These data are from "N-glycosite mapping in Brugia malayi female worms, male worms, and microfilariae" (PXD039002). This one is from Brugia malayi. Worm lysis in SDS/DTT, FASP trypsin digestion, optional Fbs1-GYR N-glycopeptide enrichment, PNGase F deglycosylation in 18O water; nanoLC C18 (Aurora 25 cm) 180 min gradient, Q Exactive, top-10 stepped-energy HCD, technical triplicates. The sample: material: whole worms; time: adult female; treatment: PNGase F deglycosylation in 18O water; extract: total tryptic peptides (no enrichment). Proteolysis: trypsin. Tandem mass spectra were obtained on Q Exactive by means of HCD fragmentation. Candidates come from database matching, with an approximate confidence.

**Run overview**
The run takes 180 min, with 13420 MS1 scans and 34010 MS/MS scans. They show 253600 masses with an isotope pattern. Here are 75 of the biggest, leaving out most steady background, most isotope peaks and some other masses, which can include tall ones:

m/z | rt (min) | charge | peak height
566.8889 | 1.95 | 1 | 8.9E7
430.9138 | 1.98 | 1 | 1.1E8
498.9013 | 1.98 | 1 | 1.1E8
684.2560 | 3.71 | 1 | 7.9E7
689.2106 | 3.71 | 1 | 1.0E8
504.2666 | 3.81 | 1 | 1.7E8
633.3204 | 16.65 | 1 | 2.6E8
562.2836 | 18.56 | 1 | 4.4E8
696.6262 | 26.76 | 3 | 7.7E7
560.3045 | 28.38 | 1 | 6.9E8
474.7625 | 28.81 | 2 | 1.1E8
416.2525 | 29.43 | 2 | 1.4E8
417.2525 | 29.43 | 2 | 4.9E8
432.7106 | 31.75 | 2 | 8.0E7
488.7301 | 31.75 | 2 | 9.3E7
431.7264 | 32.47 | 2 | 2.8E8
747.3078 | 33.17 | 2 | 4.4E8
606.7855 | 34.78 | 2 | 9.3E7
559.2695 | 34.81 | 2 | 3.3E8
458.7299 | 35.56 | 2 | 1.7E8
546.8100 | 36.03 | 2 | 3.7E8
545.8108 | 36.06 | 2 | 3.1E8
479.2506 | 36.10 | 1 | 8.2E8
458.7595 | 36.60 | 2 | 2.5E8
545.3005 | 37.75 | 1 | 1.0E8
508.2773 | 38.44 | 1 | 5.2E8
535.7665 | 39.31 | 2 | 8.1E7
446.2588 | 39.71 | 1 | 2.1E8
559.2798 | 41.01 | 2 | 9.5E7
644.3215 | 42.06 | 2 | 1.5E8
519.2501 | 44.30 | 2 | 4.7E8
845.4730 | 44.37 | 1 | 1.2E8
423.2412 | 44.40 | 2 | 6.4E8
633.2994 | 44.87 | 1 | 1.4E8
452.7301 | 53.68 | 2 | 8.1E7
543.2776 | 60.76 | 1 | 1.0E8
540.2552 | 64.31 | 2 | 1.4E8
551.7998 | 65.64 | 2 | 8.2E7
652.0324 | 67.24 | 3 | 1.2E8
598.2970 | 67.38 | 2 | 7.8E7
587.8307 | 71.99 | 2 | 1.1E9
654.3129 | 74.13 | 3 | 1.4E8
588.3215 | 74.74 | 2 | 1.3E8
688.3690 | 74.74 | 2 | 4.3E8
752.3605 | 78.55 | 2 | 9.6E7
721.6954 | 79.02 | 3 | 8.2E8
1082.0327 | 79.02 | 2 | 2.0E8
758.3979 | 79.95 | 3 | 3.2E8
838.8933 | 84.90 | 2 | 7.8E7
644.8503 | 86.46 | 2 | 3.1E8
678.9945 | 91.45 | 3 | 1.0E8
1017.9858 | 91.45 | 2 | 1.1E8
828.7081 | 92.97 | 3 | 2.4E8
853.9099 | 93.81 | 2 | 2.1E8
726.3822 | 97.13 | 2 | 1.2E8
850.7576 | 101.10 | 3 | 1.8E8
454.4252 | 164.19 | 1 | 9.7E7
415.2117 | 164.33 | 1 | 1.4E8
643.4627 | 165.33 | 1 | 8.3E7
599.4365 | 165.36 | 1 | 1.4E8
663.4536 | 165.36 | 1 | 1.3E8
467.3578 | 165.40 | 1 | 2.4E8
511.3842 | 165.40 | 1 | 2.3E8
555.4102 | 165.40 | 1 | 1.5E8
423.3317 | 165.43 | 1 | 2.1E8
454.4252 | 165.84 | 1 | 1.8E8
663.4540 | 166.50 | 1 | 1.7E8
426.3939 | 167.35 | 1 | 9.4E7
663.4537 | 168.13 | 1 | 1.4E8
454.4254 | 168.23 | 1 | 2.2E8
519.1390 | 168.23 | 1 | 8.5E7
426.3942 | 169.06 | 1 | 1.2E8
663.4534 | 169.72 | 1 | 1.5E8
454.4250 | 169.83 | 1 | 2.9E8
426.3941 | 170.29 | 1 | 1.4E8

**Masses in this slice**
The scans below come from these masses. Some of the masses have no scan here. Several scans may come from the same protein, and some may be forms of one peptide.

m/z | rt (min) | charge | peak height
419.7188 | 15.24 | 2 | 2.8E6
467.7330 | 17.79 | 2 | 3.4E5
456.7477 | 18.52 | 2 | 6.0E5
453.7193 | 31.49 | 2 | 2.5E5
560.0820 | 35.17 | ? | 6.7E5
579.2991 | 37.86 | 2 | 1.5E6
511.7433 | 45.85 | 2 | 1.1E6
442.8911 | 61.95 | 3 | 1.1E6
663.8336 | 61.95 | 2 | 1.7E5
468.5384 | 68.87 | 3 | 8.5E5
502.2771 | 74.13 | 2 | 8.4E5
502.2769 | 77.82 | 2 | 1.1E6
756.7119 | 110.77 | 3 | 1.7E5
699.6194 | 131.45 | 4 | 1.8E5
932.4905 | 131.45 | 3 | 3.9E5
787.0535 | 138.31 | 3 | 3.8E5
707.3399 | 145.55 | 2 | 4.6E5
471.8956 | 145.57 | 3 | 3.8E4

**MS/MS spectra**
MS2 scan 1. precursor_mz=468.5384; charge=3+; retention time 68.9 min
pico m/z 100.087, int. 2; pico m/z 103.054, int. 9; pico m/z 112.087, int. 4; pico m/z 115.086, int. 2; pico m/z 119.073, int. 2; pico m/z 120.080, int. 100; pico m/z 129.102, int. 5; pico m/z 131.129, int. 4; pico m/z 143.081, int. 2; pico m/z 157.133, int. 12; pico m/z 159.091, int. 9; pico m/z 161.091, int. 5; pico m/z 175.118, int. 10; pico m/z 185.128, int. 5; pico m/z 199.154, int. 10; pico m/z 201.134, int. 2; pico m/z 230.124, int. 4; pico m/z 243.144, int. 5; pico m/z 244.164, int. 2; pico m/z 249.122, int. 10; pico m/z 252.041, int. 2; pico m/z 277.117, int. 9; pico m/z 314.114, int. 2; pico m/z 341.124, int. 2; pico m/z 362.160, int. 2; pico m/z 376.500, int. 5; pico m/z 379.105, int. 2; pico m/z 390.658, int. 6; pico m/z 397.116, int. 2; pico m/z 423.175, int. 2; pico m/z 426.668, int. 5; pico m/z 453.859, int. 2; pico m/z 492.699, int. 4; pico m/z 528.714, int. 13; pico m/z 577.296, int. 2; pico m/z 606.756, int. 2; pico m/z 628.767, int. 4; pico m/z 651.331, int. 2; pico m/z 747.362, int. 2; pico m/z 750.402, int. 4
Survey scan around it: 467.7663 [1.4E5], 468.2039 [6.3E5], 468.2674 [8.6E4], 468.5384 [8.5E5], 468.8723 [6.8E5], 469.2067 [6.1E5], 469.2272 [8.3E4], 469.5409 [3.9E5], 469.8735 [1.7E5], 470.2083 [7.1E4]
Annotation: no ion series assigned
Putative IDs: no confident match

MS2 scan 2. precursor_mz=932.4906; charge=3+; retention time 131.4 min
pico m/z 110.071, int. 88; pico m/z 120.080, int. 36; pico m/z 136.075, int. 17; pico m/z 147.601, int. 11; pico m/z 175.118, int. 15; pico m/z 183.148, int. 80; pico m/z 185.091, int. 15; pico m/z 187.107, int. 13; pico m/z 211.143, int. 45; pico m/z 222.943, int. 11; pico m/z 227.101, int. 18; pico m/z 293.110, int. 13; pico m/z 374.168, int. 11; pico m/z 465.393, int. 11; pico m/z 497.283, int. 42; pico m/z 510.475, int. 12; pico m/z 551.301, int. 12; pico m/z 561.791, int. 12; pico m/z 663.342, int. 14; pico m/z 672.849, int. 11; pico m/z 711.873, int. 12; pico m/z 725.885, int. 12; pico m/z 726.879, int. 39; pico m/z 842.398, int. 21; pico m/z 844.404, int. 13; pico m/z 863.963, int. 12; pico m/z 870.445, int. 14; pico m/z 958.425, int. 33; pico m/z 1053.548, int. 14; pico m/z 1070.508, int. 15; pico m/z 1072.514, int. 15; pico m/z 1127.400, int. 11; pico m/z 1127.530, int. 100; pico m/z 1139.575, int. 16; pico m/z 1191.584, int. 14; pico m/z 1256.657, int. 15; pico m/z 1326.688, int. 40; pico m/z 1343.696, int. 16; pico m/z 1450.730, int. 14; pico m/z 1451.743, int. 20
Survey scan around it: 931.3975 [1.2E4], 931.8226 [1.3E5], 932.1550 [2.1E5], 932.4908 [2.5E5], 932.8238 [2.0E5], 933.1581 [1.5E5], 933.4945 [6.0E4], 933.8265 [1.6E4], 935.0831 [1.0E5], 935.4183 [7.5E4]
Annotation:
y1: 175.118
y6: 842.398
y8: 1070.508
y9: 1127.530
y12^2+: 725.885
b4: 497.283
b7: 870.445
b11: 1256.657
b12: 1343.696
b10-H2O: 1139.575
b12-H2O^2+: 663.342
b13-H2O^2+: 711.873
internal PL-CO: 183.148
internal SP: 185.091
internal SV: 187.107
internal PL: 211.143
internal PE: 227.101
internal YE: 293.110
internal PEF: 374.168
Imm-H: 110.071
Imm-F: 120.080
Imm-Y: 136.075
Putative IDs:
  VIFHPEFLSSVSPLIGLDYEEFVR with an M+2 precursor (highly likely, 90%)

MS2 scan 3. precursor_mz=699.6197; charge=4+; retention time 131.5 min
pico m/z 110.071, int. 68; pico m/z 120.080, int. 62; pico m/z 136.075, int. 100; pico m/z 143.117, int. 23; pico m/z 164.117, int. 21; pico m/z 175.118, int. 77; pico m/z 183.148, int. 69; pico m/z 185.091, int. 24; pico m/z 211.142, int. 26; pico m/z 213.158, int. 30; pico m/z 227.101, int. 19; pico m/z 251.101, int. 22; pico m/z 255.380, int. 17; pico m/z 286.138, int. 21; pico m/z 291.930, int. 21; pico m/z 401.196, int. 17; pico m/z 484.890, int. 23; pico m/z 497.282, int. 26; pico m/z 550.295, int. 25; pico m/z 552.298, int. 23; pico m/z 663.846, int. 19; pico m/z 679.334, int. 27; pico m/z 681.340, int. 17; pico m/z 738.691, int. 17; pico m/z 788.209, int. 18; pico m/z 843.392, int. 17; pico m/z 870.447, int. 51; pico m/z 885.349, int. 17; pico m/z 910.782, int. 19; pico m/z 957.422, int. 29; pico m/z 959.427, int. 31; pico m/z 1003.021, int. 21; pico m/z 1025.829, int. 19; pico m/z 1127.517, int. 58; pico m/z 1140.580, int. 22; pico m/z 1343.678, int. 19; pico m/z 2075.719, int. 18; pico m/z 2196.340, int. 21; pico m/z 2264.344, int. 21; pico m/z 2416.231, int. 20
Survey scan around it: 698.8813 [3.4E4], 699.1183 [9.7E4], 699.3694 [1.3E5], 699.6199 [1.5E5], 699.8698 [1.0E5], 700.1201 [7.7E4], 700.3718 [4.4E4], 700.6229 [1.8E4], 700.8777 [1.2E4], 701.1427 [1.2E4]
Annotation:
y1: 175.118
y4: 550.295
y5: 679.334
y7: 957.422
y9: 1127.517
b2: 213.158
b4: 497.282
b7: 870.447
b12: 1343.678
internal PL-CO: 183.148
internal SP: 185.091
internal PL: 211.142
internal PE: 227.101
internal GLD: 286.138
Imm-H: 110.071
Imm-F: 120.080
Imm-Y: 136.075
Putative IDs:
  VIFHPEFLSSVSPLIGLDYEEFVR with an M+2 precursor (highly likely, 90%)

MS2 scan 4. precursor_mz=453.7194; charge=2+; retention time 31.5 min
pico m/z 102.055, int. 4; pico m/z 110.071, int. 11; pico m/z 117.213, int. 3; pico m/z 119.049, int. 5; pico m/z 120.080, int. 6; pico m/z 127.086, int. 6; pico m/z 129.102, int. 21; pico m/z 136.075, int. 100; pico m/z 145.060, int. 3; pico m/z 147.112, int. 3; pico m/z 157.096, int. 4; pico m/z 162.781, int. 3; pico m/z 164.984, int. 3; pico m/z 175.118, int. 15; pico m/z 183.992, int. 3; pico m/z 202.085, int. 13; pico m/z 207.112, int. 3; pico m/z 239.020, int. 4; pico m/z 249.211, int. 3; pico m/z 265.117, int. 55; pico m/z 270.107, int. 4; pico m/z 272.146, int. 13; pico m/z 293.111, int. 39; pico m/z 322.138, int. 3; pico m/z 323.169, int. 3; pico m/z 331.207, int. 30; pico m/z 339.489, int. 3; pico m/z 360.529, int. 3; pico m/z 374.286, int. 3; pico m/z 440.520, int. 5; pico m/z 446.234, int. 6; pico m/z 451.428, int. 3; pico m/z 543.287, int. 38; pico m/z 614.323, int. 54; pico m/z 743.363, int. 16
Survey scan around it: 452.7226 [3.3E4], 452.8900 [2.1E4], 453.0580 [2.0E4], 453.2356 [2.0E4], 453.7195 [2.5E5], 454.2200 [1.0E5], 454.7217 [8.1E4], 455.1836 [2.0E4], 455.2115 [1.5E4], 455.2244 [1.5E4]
Annotation:
y1: 175.118
y3: 331.207
y4: 446.234
y5: 543.287
y5^2+: 272.146
y6: 614.323
y7: 743.363
b2: 293.111
a2: 265.117
internal GV-CO: 129.102
internal GV: 157.096
internal PDG: 270.107
Imm-E: 102.055
Imm-Y: 136.075
Putative IDs:
  YEAPDGVR (almost certain, 99%)

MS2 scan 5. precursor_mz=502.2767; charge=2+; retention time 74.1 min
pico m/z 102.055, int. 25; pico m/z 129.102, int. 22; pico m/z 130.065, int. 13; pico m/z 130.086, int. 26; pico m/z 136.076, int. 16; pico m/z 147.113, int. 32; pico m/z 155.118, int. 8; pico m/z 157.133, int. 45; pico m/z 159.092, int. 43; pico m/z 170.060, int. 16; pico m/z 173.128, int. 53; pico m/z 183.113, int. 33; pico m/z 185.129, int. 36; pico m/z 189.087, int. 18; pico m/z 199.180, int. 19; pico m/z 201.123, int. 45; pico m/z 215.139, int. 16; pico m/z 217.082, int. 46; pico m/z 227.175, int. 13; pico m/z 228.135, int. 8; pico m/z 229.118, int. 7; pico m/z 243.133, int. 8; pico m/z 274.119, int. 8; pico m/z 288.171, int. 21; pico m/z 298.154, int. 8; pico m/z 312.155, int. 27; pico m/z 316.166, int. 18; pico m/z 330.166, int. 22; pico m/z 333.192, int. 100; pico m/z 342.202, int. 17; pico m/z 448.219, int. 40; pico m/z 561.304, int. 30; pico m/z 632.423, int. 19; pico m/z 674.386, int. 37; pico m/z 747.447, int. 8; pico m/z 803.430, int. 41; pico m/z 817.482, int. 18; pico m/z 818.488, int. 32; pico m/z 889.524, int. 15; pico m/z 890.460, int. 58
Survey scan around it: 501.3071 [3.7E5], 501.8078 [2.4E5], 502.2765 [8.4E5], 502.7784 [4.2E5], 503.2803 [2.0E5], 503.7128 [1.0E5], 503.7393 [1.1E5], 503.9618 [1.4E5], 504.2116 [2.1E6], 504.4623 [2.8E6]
Annotation:
y1: 147.113
y2: 333.192
y3: 448.219
y4: 561.304
y5: 674.386
y6: 803.430
y7: 890.460
b2: 201.123
b3: 330.166
y1-H2O: 129.102
y1-NH3: 130.086
y2-NH3: 316.166
b2-H2O: 183.113
b3-H2O: 312.155
a2: 173.128
internal SE-CO: 189.087
internal LI-CO: 199.180
internal EL-CO: 215.139
internal SE: 217.082
internal LI: 227.175
internal ID: 229.118
internal EL: 243.133
internal LID: 342.202
Imm-E: 102.055
Imm-W: 159.092
Putative IDs:
  LSELIDWK (about even, 50%)
  LSELLDWK (about even, 50%)
The I/L forms fit the peaks equally well.

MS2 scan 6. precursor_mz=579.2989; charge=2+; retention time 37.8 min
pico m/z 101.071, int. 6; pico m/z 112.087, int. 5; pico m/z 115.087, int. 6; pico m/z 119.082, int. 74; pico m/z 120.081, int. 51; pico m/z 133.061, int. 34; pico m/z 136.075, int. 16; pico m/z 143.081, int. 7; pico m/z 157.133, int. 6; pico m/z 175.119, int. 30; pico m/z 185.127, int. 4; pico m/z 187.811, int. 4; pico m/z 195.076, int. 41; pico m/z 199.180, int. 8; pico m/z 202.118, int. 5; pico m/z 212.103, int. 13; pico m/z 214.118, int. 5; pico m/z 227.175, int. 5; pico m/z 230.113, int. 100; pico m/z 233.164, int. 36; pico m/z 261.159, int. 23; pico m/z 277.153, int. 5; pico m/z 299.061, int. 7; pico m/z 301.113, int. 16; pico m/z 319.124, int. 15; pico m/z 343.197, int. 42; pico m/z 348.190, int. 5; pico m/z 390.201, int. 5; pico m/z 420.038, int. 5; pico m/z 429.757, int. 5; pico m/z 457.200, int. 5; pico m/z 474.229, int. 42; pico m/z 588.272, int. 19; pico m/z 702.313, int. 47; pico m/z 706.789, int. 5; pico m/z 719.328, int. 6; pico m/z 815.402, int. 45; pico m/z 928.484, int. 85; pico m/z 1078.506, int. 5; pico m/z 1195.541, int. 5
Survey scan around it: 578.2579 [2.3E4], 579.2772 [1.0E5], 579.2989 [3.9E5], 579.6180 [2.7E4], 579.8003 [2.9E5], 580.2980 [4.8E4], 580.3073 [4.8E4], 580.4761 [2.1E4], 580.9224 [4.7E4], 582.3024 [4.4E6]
Annotation:
y1: 175.119
y4: 474.229
y5: 588.272
y6: 702.313
y7: 815.402
y8: 928.484
b2: 230.113
b3: 343.197
y4-NH3: 457.200
b2-H2O: 212.103
a2: 202.118
internal LL-CO: 199.180
internal LL: 227.175
Imm-Q: 101.071
Imm-R-NH3: 112.087
Putative IDs:
  TQLLNNPSDR (almost certain, 99%)

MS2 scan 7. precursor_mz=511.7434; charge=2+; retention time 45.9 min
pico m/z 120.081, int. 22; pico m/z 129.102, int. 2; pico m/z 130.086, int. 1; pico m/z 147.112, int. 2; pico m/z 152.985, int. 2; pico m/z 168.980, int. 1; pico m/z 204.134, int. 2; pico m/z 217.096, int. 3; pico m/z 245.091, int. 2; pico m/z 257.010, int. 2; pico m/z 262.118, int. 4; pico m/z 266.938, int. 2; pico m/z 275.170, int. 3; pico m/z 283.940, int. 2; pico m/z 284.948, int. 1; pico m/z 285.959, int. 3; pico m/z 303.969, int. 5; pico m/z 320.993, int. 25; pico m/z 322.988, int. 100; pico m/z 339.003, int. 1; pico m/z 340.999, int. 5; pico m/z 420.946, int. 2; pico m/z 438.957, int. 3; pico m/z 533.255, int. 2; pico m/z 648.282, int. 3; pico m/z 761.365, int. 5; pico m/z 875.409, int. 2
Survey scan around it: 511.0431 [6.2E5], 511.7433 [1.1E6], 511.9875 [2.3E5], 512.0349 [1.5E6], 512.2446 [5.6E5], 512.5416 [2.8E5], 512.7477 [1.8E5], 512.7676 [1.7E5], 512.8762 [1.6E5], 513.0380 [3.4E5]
Annotation:
y1: 147.112
y2: 204.134
y3: 275.170
y5: 533.255
y6: 648.282
y7: 761.365
y8: 875.409
b2: 262.118
y1-H2O: 129.102
y1-NH3: 130.086
b2-NH3: 245.091
Imm-F: 120.081
Putative IDs:
  FNLDEEAGK (almost certain, 99%)

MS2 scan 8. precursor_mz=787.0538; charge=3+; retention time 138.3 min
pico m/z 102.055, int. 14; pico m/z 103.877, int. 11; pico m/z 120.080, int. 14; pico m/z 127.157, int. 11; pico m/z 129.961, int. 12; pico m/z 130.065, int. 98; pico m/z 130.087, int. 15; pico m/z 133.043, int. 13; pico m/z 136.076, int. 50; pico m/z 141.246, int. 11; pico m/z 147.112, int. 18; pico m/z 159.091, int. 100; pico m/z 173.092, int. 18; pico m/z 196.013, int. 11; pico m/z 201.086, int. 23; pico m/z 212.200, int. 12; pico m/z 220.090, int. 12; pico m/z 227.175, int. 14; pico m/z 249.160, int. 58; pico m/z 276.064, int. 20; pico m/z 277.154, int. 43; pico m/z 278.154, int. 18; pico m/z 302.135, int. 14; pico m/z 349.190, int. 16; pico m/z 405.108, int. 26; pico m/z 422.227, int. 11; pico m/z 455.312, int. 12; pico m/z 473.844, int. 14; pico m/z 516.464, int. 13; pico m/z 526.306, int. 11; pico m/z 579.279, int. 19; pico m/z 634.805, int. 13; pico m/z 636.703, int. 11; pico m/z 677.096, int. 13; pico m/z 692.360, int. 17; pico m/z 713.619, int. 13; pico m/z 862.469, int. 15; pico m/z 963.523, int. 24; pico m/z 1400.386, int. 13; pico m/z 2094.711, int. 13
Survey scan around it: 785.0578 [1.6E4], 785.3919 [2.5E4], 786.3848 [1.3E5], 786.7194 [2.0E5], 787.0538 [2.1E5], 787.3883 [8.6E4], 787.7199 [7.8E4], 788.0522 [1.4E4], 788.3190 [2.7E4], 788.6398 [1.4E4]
Annotation: no ion series assigned
Putative IDs: not identified

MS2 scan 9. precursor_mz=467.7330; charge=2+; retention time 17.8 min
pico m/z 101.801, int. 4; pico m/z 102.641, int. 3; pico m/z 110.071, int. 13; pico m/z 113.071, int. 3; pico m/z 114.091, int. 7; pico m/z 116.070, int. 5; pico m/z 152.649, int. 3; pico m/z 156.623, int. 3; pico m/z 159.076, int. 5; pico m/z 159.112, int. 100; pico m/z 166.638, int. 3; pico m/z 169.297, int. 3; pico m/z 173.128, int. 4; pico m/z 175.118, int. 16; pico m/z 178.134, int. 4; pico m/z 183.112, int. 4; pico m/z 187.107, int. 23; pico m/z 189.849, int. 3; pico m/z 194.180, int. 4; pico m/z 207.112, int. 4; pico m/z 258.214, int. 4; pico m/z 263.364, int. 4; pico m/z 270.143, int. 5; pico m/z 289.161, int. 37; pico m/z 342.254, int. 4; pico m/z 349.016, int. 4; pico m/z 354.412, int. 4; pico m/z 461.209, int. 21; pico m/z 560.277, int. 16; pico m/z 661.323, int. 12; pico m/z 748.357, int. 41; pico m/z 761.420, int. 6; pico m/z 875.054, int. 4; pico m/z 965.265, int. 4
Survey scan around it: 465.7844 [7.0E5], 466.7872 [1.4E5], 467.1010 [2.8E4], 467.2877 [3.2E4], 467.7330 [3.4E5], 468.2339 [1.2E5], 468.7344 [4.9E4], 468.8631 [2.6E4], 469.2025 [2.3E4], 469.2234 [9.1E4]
Annotation:
y1: 175.118
y2: 289.161
y4: 461.209
y5: 560.277
y6: 661.323
y7: 748.357
b2: 187.107
a2: 159.112
Putative IDs:
  SVSTVGDNR (almost certain, 99%)

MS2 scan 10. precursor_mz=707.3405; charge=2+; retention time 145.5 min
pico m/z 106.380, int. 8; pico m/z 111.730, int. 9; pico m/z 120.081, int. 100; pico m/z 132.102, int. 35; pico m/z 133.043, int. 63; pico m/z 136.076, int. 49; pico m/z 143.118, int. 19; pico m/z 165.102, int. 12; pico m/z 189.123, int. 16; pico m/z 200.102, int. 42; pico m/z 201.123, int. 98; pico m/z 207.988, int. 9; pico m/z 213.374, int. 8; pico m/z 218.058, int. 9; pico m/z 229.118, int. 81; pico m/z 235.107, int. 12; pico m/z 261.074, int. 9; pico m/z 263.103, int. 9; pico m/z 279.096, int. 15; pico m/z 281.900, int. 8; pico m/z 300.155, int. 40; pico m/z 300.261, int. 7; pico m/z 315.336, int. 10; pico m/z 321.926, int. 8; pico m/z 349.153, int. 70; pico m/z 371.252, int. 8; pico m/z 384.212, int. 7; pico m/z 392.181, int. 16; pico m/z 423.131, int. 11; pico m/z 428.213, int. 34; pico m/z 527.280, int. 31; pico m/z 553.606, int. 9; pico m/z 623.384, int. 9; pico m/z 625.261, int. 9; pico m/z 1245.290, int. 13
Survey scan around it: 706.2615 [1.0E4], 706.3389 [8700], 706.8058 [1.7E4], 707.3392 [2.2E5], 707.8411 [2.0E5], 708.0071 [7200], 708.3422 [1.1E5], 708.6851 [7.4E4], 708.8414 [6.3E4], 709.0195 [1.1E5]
Annotation:
y1: 132.102
y2: 189.123
y3: 349.153
b2: 229.118
b3: 300.155
b4: 428.213
b5: 527.280
a2: 201.123
internal AQ: 200.102
internal C[Carbamidomethyl]G: 218.058
internal DF-CO: 235.107
internal DF: 263.103
internal YD: 279.096
internal LYD: 392.181
internal DFC[Carbamidomethyl]: 423.131
Imm-F: 120.081
Imm-C(cam): 133.043
Imm-Y: 136.076
Putative IDs:
  DLAQVLYDFC[Carbamidomethyl]GL (almost certain, 99%)

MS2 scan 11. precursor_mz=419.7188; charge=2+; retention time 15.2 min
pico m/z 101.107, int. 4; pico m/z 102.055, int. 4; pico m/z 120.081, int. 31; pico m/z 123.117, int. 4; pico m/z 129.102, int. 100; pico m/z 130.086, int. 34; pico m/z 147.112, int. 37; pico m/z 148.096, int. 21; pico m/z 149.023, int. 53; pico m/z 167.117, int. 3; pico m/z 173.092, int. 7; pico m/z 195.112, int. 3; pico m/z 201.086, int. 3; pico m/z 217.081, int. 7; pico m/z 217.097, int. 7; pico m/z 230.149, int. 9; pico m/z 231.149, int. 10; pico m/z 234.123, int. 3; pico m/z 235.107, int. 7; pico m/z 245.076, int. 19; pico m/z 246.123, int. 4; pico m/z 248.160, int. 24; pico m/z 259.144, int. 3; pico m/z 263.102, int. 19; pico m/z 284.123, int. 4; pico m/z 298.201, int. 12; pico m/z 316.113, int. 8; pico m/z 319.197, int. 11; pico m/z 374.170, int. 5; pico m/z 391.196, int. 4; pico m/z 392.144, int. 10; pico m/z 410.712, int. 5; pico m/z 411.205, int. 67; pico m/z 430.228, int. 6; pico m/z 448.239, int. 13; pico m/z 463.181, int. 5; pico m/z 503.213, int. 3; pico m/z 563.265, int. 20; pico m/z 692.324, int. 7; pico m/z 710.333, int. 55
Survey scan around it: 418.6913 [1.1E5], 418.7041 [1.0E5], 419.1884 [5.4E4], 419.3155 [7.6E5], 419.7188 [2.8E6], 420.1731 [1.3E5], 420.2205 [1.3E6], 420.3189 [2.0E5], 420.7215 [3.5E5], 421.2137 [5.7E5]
Annotation:
y1: 147.112
y2: 248.160
y3: 319.197
y4: 448.239
y5: 563.265
y6: 710.333
b3: 391.196
b6: 692.324
y1-H2O: 129.102
y1-NH3: 130.086
y2-H2O: 230.149
y4-H2O: 430.228
b2-NH3: 259.144
b3-NH3: 374.170
b4-NH3: 503.213
a1: 101.107
precursor-H2O^2+: 410.712
precursor-NH3^2+: 411.205
internal AT: 173.092
internal EA: 201.086
internal DE-CO: 217.081
internal FD-CO: 235.107
internal DE: 245.076
internal FD: 263.102
internal DEA: 316.113
internal FDE: 392.144
internal FDEA: 463.181
Imm-E: 102.055
Imm-F: 120.081
Putative IDs:
  KFDEATK (almost certain, 99%)

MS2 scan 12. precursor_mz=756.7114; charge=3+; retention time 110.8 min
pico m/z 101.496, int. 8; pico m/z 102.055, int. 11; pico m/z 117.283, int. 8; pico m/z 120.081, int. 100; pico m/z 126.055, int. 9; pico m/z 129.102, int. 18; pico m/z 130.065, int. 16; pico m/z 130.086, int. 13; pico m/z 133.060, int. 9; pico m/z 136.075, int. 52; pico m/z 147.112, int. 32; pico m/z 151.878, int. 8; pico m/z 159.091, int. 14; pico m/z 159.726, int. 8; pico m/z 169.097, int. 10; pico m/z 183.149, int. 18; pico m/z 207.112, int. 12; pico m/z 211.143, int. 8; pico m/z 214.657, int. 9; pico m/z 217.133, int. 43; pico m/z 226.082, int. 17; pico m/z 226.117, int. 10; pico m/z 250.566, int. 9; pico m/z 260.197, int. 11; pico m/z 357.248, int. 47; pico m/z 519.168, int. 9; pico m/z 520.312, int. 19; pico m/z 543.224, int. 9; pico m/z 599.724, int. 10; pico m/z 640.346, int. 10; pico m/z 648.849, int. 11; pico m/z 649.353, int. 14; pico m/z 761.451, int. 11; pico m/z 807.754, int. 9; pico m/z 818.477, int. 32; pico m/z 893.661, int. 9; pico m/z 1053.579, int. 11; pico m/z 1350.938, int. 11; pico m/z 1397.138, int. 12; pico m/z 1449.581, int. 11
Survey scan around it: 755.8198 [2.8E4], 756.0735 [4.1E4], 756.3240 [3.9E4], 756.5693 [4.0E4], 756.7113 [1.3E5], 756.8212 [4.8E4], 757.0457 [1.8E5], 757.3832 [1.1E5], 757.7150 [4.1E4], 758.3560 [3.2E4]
Annotation:
y1: 147.112
y2: 260.197
y3: 357.248
y4: 520.312
y7: 761.451
y8: 818.477
y12^2+: 648.849
y1-H2O: 129.102
y1-NH3: 130.086
y12-NH3^2+: 640.346
internal PL-CO: 183.149
internal PL: 211.143
Imm-E: 102.055
Imm-F: 120.081
Imm-Y: 136.075
y12^2+ 13C: 649.353
Putative IDs:
  VDGLNENETPFSFGGALYPLK (highly likely, 90%)

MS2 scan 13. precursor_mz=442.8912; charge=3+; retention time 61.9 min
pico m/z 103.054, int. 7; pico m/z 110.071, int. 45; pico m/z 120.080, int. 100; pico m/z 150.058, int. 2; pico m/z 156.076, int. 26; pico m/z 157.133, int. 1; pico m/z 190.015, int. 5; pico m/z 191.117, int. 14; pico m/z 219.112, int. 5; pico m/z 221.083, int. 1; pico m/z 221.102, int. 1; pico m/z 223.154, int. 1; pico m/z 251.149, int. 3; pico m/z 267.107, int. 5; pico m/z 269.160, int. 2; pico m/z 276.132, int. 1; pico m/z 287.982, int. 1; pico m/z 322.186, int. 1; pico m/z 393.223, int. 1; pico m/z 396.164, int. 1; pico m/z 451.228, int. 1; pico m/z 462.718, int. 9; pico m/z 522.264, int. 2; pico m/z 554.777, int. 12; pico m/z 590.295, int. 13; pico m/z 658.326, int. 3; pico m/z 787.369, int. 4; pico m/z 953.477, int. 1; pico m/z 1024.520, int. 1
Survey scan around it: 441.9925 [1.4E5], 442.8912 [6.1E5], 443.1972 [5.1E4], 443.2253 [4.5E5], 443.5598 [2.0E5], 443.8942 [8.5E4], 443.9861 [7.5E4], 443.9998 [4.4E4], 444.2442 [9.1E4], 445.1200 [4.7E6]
Annotation:
y1: 156.076
y2: 269.160
y5: 658.326
y6: 787.369
y7^2+: 462.718
y9^2+: 554.777
y10^2+: 590.295
b2: 219.112
y2-H2O: 251.149
a2: 191.117
internal HE: 267.107
internal FQ: 276.132
internal ALH: 322.186
internal AALH: 393.223
internal ALHE: 451.228
Imm-H: 110.071
Imm-F: 120.080
Putative IDs:
  FAALHEFQNLH (almost certain, 99%)

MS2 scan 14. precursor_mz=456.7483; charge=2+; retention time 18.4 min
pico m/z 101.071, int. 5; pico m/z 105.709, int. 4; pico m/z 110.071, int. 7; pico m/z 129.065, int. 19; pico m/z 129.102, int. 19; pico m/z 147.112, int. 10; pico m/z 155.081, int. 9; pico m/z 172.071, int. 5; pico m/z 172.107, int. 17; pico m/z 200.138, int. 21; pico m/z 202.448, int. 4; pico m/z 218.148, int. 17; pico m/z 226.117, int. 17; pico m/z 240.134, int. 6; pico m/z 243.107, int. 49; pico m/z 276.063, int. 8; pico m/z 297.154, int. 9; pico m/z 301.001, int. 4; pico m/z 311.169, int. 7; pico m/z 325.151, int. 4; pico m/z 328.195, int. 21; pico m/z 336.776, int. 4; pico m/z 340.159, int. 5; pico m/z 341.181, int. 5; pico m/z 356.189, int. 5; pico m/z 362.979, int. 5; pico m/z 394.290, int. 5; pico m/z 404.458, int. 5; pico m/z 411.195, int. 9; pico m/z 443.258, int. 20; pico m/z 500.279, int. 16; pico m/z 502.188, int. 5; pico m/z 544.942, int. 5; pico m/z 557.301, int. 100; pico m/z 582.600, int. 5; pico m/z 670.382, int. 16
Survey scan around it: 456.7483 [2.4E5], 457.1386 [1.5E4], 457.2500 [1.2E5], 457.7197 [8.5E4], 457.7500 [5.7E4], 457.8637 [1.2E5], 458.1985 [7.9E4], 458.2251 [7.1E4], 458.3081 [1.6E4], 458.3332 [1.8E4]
Annotation:
y1: 147.112
y2: 218.148
y5: 443.258
y6: 500.279
y7: 557.301
y8: 670.382
b2: 129.065
b3: 243.107
b4: 356.189
y1-H2O: 129.102
y2-H2O: 200.138
y4-H2O: 328.195
a2: 101.071
internal GP: 155.081
internal GN: 172.071
internal PGA: 226.117
internal PGAA: 297.154
Putative IDs:
  AGNIGGPGAAK (almost certain, 99%)

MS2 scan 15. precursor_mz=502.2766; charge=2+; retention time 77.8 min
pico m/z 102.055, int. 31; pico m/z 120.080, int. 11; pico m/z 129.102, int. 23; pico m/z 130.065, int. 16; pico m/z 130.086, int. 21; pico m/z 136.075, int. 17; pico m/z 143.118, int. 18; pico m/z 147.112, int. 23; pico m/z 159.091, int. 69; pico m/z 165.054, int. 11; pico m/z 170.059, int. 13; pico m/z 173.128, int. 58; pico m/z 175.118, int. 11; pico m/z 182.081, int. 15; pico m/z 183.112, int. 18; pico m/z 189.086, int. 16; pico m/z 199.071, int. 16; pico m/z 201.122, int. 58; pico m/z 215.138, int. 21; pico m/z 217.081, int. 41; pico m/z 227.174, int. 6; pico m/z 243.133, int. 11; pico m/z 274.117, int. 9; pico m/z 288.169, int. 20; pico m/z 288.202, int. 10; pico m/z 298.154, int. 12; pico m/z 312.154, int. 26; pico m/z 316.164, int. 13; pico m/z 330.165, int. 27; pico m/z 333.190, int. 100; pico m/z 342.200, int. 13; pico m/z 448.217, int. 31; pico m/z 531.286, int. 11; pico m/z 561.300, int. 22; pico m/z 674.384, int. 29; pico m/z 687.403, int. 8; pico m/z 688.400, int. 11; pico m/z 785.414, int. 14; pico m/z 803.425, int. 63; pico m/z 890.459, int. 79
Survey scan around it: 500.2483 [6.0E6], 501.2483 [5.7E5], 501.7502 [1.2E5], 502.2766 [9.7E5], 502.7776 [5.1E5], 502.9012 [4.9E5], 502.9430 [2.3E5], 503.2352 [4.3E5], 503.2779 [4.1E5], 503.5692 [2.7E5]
Annotation:
y1: 147.112
y2: 333.190
y3: 448.217
y4: 561.300
y5: 674.384
y6: 803.425
y7: 890.459
b2: 201.122
b3: 330.165
y1-H2O: 129.102
y1-NH3: 130.086
y2-NH3: 316.164
y6-H2O: 785.414
b2-H2O: 183.112
b3-H2O: 312.154
a2: 173.128
internal SE-CO: 189.086
internal SE-H2O: 199.071
internal EL-CO: 215.138
internal SE: 217.081
internal LI: 227.174
internal EL: 243.133
internal LID: 342.200
Imm-E: 102.055
Imm-W: 159.091
Putative IDs:
  LSELIDWK (about even, 50%)
  LSELLDWK (about even, 50%)
The I/L forms fit the peaks equally well.

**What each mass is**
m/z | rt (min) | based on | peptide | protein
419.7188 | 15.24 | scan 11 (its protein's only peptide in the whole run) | KFDEATK | Intermediate filament protein (Q17181) (rests on one peptide)
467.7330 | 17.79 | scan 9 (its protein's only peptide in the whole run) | SVSTVGDNR | Bm9227, isoform b (A0A0K0JYJ4) (rests on one peptide)
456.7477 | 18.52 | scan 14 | AGNIGGPGAAK | Bma-snr-2
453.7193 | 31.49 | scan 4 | YEAPDGVR | bma-npp-12
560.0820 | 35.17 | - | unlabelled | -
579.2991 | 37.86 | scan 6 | TQLLNNPSDR | Bma-gsy-1
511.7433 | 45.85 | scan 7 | FNLDEEAGK | Bma-gsy-1
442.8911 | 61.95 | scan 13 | FAALHEFQNLH | Bma-gsy-1
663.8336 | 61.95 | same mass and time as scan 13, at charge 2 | FAALHEFQNLH | Bma-gsy-1
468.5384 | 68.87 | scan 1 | unlabelled | -
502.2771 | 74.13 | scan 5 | LSELIDWK (I or L uncertain) | Bma-gsy-1
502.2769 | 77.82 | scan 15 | LSELIDWK (I or L uncertain) | Bma-gsy-1
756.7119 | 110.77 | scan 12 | VDGLNENETPFSFGGALYPLK | bma-npp-12
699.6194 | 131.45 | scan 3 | VIFHPEFLSSVSPLIGLDYEEFVR with an M+2 precursor | Bma-gsy-1
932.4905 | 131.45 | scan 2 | VIFHPEFLSSVSPLIGLDYEEFVR with an M+2 precursor | Bma-gsy-1
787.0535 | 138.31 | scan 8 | unlabelled | -
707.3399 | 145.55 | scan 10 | DLAQVLYDFC[Carbamidomethyl]GL | Bma-gsy-1
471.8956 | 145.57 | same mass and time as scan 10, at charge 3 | DLAQVLYDFC[Carbamidomethyl]GL | Bma-gsy-1

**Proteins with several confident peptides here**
- Scans 2, 3, 5, 6, 7, 10, 13 and 15: 6 peptides of Glycogen [starch] synthase (Bma-gsy-1, A0A4E9FF67). These scans cover residues 247-255, 307-317, 486-495, 498-521, 589-600 and 615-622 of its 673 residues.
- Scans 4 and 12: 2 peptides of BMA-NPP-12 (bma-npp-12, A0A0H5S8B8). These scans cover residues 182-189 and 1129-1149 of its 1845 residues.